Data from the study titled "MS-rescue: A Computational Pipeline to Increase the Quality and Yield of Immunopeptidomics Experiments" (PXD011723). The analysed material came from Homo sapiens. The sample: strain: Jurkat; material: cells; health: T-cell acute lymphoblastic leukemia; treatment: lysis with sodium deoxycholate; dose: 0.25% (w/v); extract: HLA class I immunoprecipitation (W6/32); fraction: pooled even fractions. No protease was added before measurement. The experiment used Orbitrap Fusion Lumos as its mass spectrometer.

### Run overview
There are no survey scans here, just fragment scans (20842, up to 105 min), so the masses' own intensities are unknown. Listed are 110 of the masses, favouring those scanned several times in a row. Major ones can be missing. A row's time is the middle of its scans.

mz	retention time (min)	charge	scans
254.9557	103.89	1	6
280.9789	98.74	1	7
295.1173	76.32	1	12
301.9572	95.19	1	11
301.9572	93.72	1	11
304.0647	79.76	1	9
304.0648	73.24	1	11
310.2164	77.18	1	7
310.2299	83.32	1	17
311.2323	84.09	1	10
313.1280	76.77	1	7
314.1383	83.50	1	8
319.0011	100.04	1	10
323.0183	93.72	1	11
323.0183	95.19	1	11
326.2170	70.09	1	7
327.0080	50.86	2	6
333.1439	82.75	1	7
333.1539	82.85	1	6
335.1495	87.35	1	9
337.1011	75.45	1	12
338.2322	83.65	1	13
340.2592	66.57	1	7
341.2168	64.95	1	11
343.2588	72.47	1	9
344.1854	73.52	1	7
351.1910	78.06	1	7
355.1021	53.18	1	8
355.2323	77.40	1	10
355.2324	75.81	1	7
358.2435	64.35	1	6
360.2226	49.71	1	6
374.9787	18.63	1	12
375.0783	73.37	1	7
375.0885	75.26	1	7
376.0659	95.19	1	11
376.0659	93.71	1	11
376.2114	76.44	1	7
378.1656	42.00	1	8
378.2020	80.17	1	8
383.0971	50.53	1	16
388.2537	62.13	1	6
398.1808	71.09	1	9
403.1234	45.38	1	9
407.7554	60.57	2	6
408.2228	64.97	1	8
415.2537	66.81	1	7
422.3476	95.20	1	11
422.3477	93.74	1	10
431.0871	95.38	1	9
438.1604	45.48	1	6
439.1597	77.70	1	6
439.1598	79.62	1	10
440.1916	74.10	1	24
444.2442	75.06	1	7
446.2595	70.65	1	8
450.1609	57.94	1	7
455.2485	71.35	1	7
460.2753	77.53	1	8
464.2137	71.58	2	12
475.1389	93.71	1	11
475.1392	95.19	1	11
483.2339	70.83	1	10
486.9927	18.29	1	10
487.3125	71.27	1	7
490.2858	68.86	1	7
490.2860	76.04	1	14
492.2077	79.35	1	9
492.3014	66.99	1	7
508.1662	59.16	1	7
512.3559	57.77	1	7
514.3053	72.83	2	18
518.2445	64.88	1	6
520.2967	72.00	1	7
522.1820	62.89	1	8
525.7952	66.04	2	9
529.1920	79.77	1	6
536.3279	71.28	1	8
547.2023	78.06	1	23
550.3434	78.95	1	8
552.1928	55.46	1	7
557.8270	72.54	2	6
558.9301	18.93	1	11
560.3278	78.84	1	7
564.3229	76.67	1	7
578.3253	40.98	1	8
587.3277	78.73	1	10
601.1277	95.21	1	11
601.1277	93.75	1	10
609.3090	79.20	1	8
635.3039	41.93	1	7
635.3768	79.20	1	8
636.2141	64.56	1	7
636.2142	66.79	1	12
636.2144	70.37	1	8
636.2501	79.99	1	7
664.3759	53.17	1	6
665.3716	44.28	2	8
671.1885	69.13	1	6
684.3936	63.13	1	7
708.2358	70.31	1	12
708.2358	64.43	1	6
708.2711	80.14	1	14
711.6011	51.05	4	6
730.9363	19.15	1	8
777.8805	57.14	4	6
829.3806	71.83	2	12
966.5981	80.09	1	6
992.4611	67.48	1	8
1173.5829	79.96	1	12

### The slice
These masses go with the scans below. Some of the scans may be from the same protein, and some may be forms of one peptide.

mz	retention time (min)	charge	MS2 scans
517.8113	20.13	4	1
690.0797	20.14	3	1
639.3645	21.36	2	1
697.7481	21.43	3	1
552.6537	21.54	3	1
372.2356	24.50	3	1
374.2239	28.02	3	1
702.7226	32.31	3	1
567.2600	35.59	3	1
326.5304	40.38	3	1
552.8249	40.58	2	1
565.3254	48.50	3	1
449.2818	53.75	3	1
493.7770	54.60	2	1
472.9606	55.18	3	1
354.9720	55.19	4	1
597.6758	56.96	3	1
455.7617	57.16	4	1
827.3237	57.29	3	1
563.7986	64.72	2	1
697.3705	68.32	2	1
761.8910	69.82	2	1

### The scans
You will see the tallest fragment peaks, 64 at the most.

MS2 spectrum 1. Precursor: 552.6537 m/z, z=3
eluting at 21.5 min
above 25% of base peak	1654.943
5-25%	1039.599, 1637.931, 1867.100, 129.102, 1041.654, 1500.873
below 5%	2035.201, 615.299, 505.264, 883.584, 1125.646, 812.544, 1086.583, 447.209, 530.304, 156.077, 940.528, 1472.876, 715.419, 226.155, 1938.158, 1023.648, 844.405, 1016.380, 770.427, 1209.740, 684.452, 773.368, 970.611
Sequence: KRSKALKASAPAPGHH - 0.90
From: ATP synthase F(0) complex subunit j, mitochondrial (ATP5MJ, P56378)
Peak assignments:
156.077 → y1+
447.209 → y4+
615.299 → y6+
773.368 → y8+
844.405 → y9+
684.452 → b6+
812.544 → b7+
883.584 → b8+
970.611 → b9+
1041.654 → b10+
1209.740 → b12+
1500.873 → b15+
1023.648 → b10-H2O+
1472.876 → a15+

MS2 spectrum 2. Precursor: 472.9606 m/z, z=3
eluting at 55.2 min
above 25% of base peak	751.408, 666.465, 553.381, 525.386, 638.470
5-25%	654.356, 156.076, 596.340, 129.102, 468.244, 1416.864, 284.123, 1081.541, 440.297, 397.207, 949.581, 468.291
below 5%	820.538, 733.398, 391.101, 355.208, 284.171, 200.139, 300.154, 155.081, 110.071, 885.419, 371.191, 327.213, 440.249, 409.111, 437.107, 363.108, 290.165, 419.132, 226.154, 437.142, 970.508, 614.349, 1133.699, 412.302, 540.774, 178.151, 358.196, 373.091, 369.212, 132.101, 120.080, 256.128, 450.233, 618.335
Sequence: AVRLLLPGELAKH - 0.99
From: Histone H2B type 1-C/E/F/G/I (H2BC4, P62807) (or a close relative)
Peak assignments:
156.076 → y1+
284.171 → y2+
355.208 → y3+
468.291 → y4+
654.356 → y6+
751.408 → y7+
327.213 → b3+
440.297 → b4+
553.381 → b5+
666.465 → b6+
820.538 → b8+
949.581 → b9+
1133.699 → b11+
290.165 → y5-H2O++
733.398 → y7-H2O+
412.302 → a4+
525.386 → a5+
638.470 → a6+
1416.864 → precursor+
155.081 → int(PG)
200.139 → int(AK)
284.123 → int(PGE)
300.154 → int(GEL)
371.191 → int(GELA)
397.207 → int(LPGE)
468.244 → int(PGELA)
596.340 → int(PGELAK)
110.071 → imm(H)

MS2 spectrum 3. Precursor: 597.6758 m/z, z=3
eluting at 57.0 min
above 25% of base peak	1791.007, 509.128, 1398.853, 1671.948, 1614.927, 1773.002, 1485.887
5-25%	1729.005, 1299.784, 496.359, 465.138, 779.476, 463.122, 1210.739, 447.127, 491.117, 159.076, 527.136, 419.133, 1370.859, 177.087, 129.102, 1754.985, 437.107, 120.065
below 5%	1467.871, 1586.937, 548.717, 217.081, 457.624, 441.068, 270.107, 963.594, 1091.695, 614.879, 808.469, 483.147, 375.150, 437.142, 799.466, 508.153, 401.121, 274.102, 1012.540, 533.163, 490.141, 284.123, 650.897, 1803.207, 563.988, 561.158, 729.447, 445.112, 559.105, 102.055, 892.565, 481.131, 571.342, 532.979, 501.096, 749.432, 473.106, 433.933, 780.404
Sequence: RLLLPGELAKHAVSEGT - 0.99
From: Histone H2B type 1-C/E/F/G/I (H2BC4, P62807) (or a close relative)
Peak assignments:
120.065 → y1+
177.087 → y2+
1012.540 → y10+
496.359 → b4+
779.476 → b7+
892.565 → b8+
963.594 → b9+
1091.695 → b10+
614.879 → b11++
1299.784 → b12+
1398.853 → b13+
1485.887 → b14+
1614.927 → b15+
1671.948 → b16+
102.055 → y1-H2O+
159.076 → y2-H2O+
375.150 → y4-H2O+
1210.739 → b11-H2O+
1467.871 → b14-H2O+
1370.859 → a13+
1586.937 → a15+
1791.007 → precursor+
217.081 → int(SE)
274.102 → int(SEG)
284.123 → int(PGE)

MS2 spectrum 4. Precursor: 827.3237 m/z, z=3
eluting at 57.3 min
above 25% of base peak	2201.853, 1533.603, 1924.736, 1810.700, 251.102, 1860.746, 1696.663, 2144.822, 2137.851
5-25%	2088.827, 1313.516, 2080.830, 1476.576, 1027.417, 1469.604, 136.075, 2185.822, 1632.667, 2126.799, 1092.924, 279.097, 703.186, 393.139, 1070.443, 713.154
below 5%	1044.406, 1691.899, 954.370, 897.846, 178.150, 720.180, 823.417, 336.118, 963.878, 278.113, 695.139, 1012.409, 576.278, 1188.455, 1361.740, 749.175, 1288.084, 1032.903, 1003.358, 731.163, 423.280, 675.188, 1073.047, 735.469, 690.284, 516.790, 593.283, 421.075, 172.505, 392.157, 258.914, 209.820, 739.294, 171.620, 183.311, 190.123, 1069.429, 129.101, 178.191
Sequence: DYGGYNNYGYGNDGFDDRM(+15.99)RD - 0.99
From: Heterogeneous nuclear ribonucleoprotein H3 (HNRNPH3, P31942)
Peak assignments:
593.283 → y4+
1027.417 → y8+
1313.516 → y11+
1476.576 → y12+
1533.603 → y13+
1696.663 → y14+
1810.700 → y15+
1924.736 → y16+
1044.406 → y17++
2144.822 → y18+
2201.853 → y19+
279.097 → b2+
336.118 → b3+
393.139 → b4+
1469.604 → y13-CH4SO+
1632.667 → y14-CH4SO+
1860.746 → y16-CH4SO+
954.370 → y16-NH3++
1012.409 → y17-CH4SO++
2080.830 → y18-CH4SO+
2126.799 → y18-H2O+
2137.851 → y19-CH4SO+
1092.924 → y19-NH3++
251.102 → a2+
278.113 → int(YN)
392.157 → int(YNN)
136.075 → imm(Y)

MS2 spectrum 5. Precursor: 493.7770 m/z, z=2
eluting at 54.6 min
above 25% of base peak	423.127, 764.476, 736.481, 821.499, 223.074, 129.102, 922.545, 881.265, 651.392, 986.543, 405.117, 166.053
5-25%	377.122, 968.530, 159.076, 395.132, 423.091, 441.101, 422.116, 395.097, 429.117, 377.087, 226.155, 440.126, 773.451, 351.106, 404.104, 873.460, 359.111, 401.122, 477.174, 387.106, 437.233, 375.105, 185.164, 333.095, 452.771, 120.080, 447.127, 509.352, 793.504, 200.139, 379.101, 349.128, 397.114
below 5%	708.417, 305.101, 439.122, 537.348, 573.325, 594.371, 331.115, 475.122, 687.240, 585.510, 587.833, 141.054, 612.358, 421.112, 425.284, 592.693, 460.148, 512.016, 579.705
Sequence: LPRGLGGIGM(+15.99) - 0.99
From: Myelin expression factor 2 (MYEF2, Q9P2K5)
Peak assignments:
166.053 → y1+
223.074 → y2+
873.460 → y9+
437.233 → y9++
537.348 → b5+
594.371 → b6+
651.392 → b7+
764.476 → b8+
821.499 → b9+
159.076 → y2-CH4SO+
509.352 → a5+
736.481 → a8+
793.504 → a9+
986.543 → precursor+

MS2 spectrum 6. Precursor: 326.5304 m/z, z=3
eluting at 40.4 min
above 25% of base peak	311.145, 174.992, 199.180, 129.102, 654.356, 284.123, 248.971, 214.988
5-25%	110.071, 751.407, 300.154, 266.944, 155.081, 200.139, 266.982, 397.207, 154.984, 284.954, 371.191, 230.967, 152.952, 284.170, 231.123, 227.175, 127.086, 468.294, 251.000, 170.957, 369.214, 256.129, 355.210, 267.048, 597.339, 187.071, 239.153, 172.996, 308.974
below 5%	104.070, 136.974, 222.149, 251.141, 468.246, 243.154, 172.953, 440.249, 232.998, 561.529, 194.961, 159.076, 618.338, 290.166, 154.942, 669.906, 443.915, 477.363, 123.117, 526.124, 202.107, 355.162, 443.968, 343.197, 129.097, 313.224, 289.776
Compared with scan 2, this peptide measures about 439.29 Da lighter. Recurring here: scan 2's y2+, y3+, y4+, y6+ and y7+. Shifted by that mass: scan 2's b6+ to 227.175 (b2+ here).
Sequence: LLPGELAKH - 0.99
From: Histone H2B type 1-C/E/F/G/I (H2BC4, P62807) (or a close relative)
Peak assignments:
284.170 → y2+
355.210 → y3+
468.294 → y4+
597.339 → y5+
654.356 → y6+
751.407 → y7+
251.141 → y7+++
227.175 → b2+
290.166 → y5-H2O++
199.180 → a2+
284.123 → int(PGE)
300.154 → int(GEL)
313.224 → int(LAK)
371.191 → int(GELA)
397.207 → int(LPGE)
468.246 → int(PGELA)
110.071 → imm(H)

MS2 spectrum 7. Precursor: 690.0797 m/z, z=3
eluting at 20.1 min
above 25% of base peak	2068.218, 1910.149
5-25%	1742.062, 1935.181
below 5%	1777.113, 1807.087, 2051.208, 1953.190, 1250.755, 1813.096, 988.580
Sequence: SAPAPKKGSKKAVTKAQKKD - 0.90
From: Histone H2B type 1-C/E/F/G/I (H2BC4, P62807) (or a close relative)
Peak assignments:
988.580 → y9+
1742.062 → y16+
1813.096 → y17+
1910.149 → y18+
1250.755 → b13+
1807.087 → b18+
1935.181 → b19+
2068.218 → precursor+

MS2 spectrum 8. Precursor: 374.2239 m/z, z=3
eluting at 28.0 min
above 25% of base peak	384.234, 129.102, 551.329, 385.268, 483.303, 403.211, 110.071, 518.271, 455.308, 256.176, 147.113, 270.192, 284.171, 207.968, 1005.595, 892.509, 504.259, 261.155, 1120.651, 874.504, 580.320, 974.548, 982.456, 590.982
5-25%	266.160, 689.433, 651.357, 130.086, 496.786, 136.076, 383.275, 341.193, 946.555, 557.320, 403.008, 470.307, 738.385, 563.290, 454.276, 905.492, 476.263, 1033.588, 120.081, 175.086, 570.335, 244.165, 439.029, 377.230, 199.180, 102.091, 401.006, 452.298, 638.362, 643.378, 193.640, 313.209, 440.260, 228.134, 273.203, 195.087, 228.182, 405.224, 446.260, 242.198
Sequence: RLLSAYRNK - 0.99
From: Carbohydrate sulfotransferase 14 (CHST14, Q8NCH0)
Peak assignments:
147.113 → y1+
261.155 → y2+
580.320 → y4+
651.357 → y5+
738.385 → y6+
270.192 → b2+
383.275 → b3+
470.307 → b4+
974.548 → b8+
129.102 → y1-H2O+
130.086 → y1-NH3+
563.290 → y4-NH3+
946.555 → y8-H2O+
452.298 → b4-H2O+
242.198 → a2+
1120.651 → precursor+
136.076 → imm(Y)

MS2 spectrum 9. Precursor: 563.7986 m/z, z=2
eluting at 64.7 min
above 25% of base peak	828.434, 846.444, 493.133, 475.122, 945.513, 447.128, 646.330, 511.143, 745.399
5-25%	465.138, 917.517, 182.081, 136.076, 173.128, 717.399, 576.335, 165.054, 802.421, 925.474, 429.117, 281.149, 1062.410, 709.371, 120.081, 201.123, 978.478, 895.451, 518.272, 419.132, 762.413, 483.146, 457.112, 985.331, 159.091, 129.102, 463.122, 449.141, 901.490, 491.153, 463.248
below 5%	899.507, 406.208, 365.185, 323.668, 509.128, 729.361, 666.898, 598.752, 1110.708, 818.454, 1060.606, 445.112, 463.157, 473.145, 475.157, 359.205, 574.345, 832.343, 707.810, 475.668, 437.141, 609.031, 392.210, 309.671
Sequence: VRFDQVTVY - 0.99
From: Cysteine/serine-rich nuclear protein 2 (CSRNP2, Q9H175)
Peak assignments:
182.081 → y1+
281.149 → y2+
518.272 → b4+
646.330 → b5+
323.668 → b5++
745.399 → b6+
846.444 → b7+
945.513 → b8+
828.434 → b7-H2O+
717.399 → a6+
818.454 → a7+
917.517 → a8+
173.128 → int(VT-CO)
201.123 → int(VT)
120.081 → imm(F)
136.076 → imm(Y)

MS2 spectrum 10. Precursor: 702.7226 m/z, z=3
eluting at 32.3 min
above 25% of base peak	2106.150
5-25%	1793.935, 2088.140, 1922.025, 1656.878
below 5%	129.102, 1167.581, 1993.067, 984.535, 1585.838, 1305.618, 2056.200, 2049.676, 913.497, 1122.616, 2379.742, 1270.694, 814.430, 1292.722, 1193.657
Sequence: LAKHAVSEGTKAVTKYTSSK - 0.90
From: Histone H2B type 1-C/E/F/G/I (H2BC4, P62807) (or a close relative)
Peak assignments:
814.430 → y7+
913.497 → y8+
984.535 → y9+
1270.694 → y12+
1585.838 → y15+
1656.878 → y16+
1793.935 → y17+
1922.025 → y18+
1993.067 → y19+
1122.616 → b11+
1193.657 → b12+
1292.722 → b13+
129.102 → y1-H2O+
2106.150 → precursor+

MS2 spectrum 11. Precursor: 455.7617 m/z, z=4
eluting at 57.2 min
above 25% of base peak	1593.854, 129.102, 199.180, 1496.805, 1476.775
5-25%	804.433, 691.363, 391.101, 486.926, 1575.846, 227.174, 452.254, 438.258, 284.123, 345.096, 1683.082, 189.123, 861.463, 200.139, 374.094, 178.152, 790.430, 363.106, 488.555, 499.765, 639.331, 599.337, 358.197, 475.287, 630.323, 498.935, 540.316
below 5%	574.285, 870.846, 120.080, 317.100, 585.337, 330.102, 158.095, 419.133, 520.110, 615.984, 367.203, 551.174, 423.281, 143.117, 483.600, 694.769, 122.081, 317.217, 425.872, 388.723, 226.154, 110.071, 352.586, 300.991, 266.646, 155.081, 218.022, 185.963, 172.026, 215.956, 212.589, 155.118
Compared with scan 6, the neutral mass is about 842.45 Da heavier. Shared peaks include scan 6's b2+. Shifted by that mass: scan 6's y6+ to 1496.805 (y15+ here), y7+ to 1593.854 (y16+ here).
Sequence: LLPGELAKHAVSEGTKAV - 0.99
From: Histone H2B type 1-C/E/F/G/I (H2BC4, P62807) (or a close relative)
Peak assignments:
189.123 → y2+
317.217 → y3+
475.287 → y5+
691.363 → y7+
790.430 → y8+
861.463 → y9+
499.765 → y10++
599.337 → y12++
1496.805 → y15+
1593.854 → y16+
227.174 → b2+
1575.846 → y16-H2O+
199.180 → a2+
155.081 → int(PG)
200.139 → int(AK)
284.123 → int(PGE)
110.071 → imm(H)

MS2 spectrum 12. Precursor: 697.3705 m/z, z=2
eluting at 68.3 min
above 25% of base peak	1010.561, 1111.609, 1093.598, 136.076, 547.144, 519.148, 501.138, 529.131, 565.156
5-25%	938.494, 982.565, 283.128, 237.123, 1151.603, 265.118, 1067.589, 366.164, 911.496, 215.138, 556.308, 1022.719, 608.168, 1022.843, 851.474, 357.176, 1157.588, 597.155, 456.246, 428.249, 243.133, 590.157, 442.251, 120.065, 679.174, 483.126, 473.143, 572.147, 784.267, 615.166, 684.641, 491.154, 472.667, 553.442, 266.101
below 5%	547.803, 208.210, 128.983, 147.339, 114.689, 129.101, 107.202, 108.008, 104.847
Sequence: LENVIRDAVTYT - 0.99
From: Histone H4 (H4C1, P62805)
Peak assignments:
120.065 → y1+
283.128 → y2+
938.494 → y8+
1151.603 → y10+
243.133 → b2+
357.176 → b3+
456.246 → b4+
911.496 → b8+
1010.561 → b9+
1111.609 → b10+
556.308 → b10++
265.118 → y2-H2O+
366.164 → y3-H2O+
1093.598 → b10-H2O+
215.138 → a2+
428.249 → a4+
982.565 → a9+
136.076 → imm(Y)

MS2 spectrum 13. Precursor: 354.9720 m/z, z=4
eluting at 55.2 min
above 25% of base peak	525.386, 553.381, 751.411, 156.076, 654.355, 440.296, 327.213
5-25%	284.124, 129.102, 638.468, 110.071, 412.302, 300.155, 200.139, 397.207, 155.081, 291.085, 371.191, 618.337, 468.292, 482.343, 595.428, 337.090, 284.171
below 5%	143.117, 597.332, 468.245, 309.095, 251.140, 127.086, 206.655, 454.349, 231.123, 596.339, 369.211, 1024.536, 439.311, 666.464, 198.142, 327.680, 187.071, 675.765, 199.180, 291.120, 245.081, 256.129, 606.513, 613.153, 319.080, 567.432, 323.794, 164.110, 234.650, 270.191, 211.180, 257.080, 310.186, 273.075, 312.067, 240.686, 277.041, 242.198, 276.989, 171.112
Same neutral mass as scan 2, at another charge and at about the same time. Shared peaks include scan 2's b4+, b5+, b6+, y1+, y2+, y4+, y6+ and y7+.
Sequence: AVRLLLPGELAKH - 0.99
From: Histone H2B type 1-C/E/F/G/I (H2BC4, P62807) (or a close relative)
Peak assignments:
156.076 → y1+
284.171 → y2+
468.292 → y4+
234.650 → y4++
597.332 → y5+
654.355 → y6+
327.680 → y6++
751.411 → y7+
251.140 → y7+++
171.112 → b2+
327.213 → b3+
164.110 → b3++
440.296 → b4+
553.381 → b5+
666.464 → b6+
310.186 → b3-NH3+
143.117 → a2+
412.302 → a4+
525.386 → a5+
638.468 → a6+
127.086 → int(PG-CO)
155.081 → int(PG)
187.071 → int(GE)
200.139 → int(AK)
242.198 → int(RL-CO)
270.191 → int(RL)
284.124 → int(PGE)
300.155 → int(GEL)
371.191 → int(GELA)
397.207 → int(LPGE)
468.245 → int(PGELA)
482.343 → int(VRLL)
596.339 → int(PGELAK)
110.071 → imm(H)

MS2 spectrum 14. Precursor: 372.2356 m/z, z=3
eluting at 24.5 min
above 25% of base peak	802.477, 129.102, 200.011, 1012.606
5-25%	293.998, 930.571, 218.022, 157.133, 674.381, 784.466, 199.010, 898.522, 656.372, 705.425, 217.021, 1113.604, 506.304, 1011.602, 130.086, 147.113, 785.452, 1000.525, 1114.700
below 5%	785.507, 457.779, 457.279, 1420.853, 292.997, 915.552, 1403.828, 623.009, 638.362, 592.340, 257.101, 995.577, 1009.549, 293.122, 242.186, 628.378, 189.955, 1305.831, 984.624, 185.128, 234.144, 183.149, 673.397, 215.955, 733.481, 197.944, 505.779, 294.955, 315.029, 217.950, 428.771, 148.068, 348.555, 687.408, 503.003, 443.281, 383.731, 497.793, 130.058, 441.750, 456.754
Sequence: ALKPIRTTSK - 0.99
From: ATP-binding cassette sub-family C member 5 (ABCC5, O15440)
Peak assignments:
147.113 → y1+
234.144 → y2+
592.340 → y5+
705.425 → y6+
802.477 → y7+
930.571 → y8+
348.555 → y9+++
185.128 → b2+
129.102 → y1-H2O+
130.086 → y1-NH3+
687.408 → y6-H2O+
784.466 → y7-H2O+
785.452 → y7-NH3+
457.279 → y8-NH3++
157.133 → a2+
656.372 → int(PIRTTS)
457.779 → y8-NH3++ isotope

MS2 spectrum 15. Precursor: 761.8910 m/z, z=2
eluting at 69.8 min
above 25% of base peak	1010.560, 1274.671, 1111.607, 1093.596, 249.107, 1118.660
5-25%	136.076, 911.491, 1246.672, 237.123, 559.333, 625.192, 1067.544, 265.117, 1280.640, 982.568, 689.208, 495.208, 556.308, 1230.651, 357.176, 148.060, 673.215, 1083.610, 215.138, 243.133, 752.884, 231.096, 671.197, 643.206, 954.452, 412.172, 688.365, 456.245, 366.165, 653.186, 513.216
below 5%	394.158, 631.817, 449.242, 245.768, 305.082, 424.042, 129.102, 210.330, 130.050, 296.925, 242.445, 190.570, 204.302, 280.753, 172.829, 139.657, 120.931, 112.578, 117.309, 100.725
Compared with scan 12, this peptide measures about 129.04 Da heavier. Recurring here: that scan's b2+, b3+, b4+, b8+, b9+, b10+ and b10++. Moved by the same mass: that scan's y1+ to 249.107 (y2+ here), y2+ to 412.172 (y3+ here), y8+ to 1067.544 (y9+ here), y10+ to 1280.640 (y11+ here).
Sequence: LENVIRDAVTYTE - 0.99
From: Histone H4 (H4C1, P62805)
Peak assignments:
148.060 → y1+
249.107 → y2+
412.172 → y3+
513.216 → y4+
954.452 → y8+
1067.544 → y9+
1280.640 → y11+
243.133 → b2+
357.176 → b3+
456.245 → b4+
911.491 → b8+
1010.560 → b9+
1111.607 → b10+
556.308 → b10++
1274.671 → b11+
688.365 → b12++
130.050 → y1-H2O+
231.096 → y2-H2O+
394.158 → y3-H2O+
495.208 → y4-H2O+
631.817 → y11-H2O++
1093.596 → b10-H2O+
215.138 → a2+
982.568 → a9+
1083.610 → a10+
1246.672 → a11+
752.884 → precursor-H2O++
237.123 → int(TY-CO)
265.117 → int(TY)
366.165 → int(TYT)
136.076 → imm(Y)

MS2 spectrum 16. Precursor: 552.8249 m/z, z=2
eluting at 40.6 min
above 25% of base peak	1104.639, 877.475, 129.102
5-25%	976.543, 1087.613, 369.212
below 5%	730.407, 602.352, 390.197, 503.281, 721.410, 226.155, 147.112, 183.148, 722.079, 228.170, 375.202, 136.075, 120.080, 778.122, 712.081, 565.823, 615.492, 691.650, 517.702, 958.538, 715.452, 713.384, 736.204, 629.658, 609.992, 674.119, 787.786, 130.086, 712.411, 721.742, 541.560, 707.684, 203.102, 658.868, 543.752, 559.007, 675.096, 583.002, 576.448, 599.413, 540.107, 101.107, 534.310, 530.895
Sequence: KVFQVLNEK - 0.99
From: Dual specificity protein kinase TTK (TTK, P33981)
Peak assignments:
147.112 → y1+
390.197 → y3+
503.281 → y4+
602.352 → y5+
730.407 → y6+
877.475 → y7+
976.543 → y8+
228.170 → b2+
715.452 → b6+
958.538 → b8+
129.102 → y1-H2O+
130.086 → y1-NH3+
713.384 → y6-NH3+
101.107 → a1+
1104.639 → precursor+
375.202 → int(VFQ)
120.080 → imm(F)

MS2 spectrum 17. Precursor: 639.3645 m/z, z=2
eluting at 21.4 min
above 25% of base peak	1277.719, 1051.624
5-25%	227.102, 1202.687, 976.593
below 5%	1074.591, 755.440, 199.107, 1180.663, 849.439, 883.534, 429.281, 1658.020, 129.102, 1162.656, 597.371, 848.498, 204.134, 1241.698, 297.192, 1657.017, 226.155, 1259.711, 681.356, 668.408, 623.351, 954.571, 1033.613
Sequence: PEPAKSAPAPKKG - 0.99
From: Histone H2B type 1-C/E/F/G/I (H2BC4, P62807) (or a close relative)
Peak assignments:
204.134 → y2+
429.281 → y4+
597.371 → y6+
668.408 → y7+
755.440 → y8+
883.534 → y9+
954.571 → y10+
1051.624 → y11+
1180.663 → y12+
227.102 → b2+
681.356 → b7+
849.439 → b9+
1074.591 → b11+
1202.687 → b12+
1033.613 → y11-H2O+
1162.656 → y12-H2O+
199.107 → a2+
1277.719 → precursor+
226.155 → int(PK)
297.192 → int(PAK)

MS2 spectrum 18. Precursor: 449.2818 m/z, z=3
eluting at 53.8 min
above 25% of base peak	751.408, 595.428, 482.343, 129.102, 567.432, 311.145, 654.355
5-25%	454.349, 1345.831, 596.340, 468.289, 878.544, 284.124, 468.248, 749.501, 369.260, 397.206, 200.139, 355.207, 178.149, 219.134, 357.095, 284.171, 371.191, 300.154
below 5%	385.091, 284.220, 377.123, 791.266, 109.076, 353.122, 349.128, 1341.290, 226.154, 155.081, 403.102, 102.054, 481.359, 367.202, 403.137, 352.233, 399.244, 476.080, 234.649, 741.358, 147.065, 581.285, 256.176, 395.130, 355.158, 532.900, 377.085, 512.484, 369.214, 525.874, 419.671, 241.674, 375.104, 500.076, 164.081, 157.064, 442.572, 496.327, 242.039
Against scan 13, this peptide measures about 71.04 Da lighter. The peaks in common include scan 13's y2+, y4+, y4++, y6+ and y7+. Shifted by that mass: scan 13's b3+ to 256.176 (b2+ here), b4+ to 369.260 (b3+ here), b5+ to 482.343 (b4+ here), b6+ to 595.428 (b5+ here).
Sequence: VRLLLPGELAKH - 0.99
From: Histone H2B type 1-C/E/F/G/I (H2BC4, P62807) (or a close relative)
Peak assignments:
284.171 → y2+
355.207 → y3+
468.289 → y4+
234.649 → y4++
654.355 → y6+
751.408 → y7+
256.176 → b2+
369.260 → b3+
482.343 → b4+
241.674 → b4++
595.428 → b5+
749.501 → b7+
878.544 → b8+
367.202 → y7-H2O++
352.233 → b3-NH3+
454.349 → a4+
567.432 → a5+
1345.831 → precursor+
155.081 → int(PG)
200.139 → int(AK)
284.124 → int(PGE)
300.154 → int(GEL)
371.191 → int(GELA)
397.206 → int(LPGE)
596.340 → int(PGELAK)
102.054 → imm(E)

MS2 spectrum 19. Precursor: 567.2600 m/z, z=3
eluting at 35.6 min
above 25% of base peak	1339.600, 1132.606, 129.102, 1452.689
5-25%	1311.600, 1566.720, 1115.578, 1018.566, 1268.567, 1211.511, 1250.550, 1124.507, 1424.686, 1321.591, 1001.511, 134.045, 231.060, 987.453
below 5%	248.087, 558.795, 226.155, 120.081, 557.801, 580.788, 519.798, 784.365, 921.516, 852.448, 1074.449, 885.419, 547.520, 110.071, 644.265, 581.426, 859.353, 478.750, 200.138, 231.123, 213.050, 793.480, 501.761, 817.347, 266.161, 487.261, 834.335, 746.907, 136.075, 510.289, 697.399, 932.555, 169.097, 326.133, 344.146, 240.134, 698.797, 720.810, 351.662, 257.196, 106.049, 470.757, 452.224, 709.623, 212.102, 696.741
Sequence: KHGSYEDAVHSGALND - 0.99
From: T-complex protein 1 subunit alpha (TCP1, P17987)
Peak assignments:
134.045 → y1+
248.087 → y2+
266.161 → b2+
351.662 → b6++
817.347 → b7+
987.453 → b9+
1124.507 → b10+
1268.567 → b12+
1339.600 → b13+
1452.689 → b14+
1566.720 → b15+
231.060 → y2-NH3+
344.146 → y3-NH3+
1250.550 → b12-H2O+
1321.591 → b13-H2O+
1311.600 → a13+
1424.686 → a14+
110.071 → imm(H)
136.075 → imm(Y)

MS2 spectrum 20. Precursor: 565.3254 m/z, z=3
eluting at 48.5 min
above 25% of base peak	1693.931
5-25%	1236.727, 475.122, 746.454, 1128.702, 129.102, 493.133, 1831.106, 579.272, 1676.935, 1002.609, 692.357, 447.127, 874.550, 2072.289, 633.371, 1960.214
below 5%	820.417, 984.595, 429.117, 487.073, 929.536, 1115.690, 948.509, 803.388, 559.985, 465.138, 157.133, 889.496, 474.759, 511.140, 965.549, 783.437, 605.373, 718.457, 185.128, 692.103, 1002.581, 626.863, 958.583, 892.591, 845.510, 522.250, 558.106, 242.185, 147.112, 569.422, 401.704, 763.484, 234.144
Sequence: RIYSILKQIGSGGSSK - 0.99
From: Dual specificity protein kinase TTK (TTK, P33981)
Peak assignments:
147.112 → y1+
234.144 → y2+
522.250 → y6+
579.272 → y7+
692.357 → y8+
820.417 → y9+
948.509 → y10+
474.759 → y10++
633.371 → b5+
746.454 → b6+
874.550 → b7+
1002.609 → b8+
1115.690 → b9+
129.102 → y1-H2O+
803.388 → y9-NH3+
401.704 → y9-H2O++
984.595 → b8-H2O+
605.373 → a5+
718.457 → a6+

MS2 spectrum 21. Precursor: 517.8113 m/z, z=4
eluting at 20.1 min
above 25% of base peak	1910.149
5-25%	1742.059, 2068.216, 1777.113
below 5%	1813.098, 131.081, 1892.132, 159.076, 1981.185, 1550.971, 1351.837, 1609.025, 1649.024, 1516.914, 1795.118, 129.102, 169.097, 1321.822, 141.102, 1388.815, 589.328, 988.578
Same neutral mass as scan 7, at another charge and at about the same time. Shared peaks include scan 7's y9+, y16+, y17+ and y18+.
Sequence: SAPAPKKGSKKAVTKAQKKD - 0.90
From: Histone H2B type 1-C/E/F/G/I (H2BC4, P62807) (or a close relative)
Peak assignments:
589.328 → y5+
988.578 → y9+
1388.815 → y13+
1516.914 → y14+
1742.059 → y16+
1813.098 → y17+
1910.149 → y18+
1981.185 → y19+
159.076 → b2+
1892.132 → y18-H2O+
131.081 → a2+
2068.216 → precursor+
141.102 → int(AP-CO)
169.097 → int(AP)

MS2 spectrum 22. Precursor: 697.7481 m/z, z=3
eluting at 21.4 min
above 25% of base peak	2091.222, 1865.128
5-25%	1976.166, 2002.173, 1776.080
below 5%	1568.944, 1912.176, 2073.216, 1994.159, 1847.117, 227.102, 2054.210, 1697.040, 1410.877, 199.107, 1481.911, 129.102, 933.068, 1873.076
Against scan 17, the neutral mass is about 813.51 Da heavier. Shared peaks include scan 17's b2+. Shifted by that mass: scan 17's y6+ to 1410.877 (y14+ here), y7+ to 1481.911 (y15+ here), y8+ to 1568.944 (y16+ here), y9+ to 1697.040 (y17+ here), y11+ to 1865.128 (y19+ here).
Sequence: PEPAKSAPAPKKGSKKAVTKA - 0.90
From: Histone H2B type 1-C/E/F/G/I (H2BC4, P62807) (or a close relative)
Peak assignments:
1410.877 → y14+
1481.911 → y15+
1568.944 → y16+
1697.040 → y17+
1865.128 → y19+
933.068 → y19++
1994.159 → y20+
227.102 → b2+
2002.173 → b20+
1847.117 → y19-H2O+
1976.166 → y20-H2O+
199.107 → a2+
2091.222 → precursor+

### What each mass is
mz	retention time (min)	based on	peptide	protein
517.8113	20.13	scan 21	SAPAPKKGSKKAVTKAQKKD	H2BC4 (or a close relative)
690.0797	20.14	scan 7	SAPAPKKGSKKAVTKAQKKD	H2BC4 (or a close relative)
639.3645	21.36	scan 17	PEPAKSAPAPKKG	H2BC4 (or a close relative)
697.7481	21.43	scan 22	PEPAKSAPAPKKGSKKAVTKA	H2BC4 (or a close relative)
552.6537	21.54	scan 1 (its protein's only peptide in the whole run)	KRSKALKASAPAPGHH	ATP5MJ (rests on one peptide)
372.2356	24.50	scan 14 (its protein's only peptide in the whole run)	ALKPIRTTSK	ABCC5 (rests on one peptide)
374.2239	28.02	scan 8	RLLSAYRNK	CHST14
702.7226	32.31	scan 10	LAKHAVSEGTKAVTKYTSSK	H2BC4 (or a close relative)
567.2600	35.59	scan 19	KHGSYEDAVHSGALND	TCP1
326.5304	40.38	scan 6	LLPGELAKH	H2BC4 (or a close relative)
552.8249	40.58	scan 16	KVFQVLNEK	TTK
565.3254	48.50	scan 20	RIYSILKQIGSGGSSK	TTK
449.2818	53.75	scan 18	VRLLLPGELAKH	H2BC4 (or a close relative)
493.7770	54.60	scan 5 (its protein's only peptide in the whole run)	LPRGLGGIGM(+15.99)	MYEF2 (rests on one peptide)
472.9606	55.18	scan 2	AVRLLLPGELAKH	H2BC4 (or a close relative)
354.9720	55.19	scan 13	AVRLLLPGELAKH	H2BC4 (or a close relative)
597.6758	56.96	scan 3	RLLLPGELAKHAVSEGT	H2BC4 (or a close relative)
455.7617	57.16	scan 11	LLPGELAKHAVSEGTKAV	H2BC4 (or a close relative)
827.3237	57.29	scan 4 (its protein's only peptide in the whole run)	DYGGYNNYGYGNDGFDDRM(+15.99)RD	HNRNPH3 (rests on one peptide)
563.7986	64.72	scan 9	VRFDQVTVY	CSRNP2
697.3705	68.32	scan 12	LENVIRDAVTYT	H4C1
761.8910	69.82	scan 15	LENVIRDAVTYTE	H4C1

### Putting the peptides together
- Scans 2, 3, 6, 7, 10, 11, 13, 17, 18, 21 and 22: 9 peptides of Histone H2B type 1-C/E/F/G/I (H2BC4, P62807). These scans cover residues 2-26 and 98-126 of its 126 residues. Each could also come from a close relative.
- Scans 12 and 15: 2 peptides of Histone H4 (H4C1, P62805). These scans cover residues 63-75 of its 103 residues.
- Scans 16 and 20: 2 peptides of Dual specificity protein kinase TTK (TTK, P33981). These scans cover residues 523-546 of its 857 residues.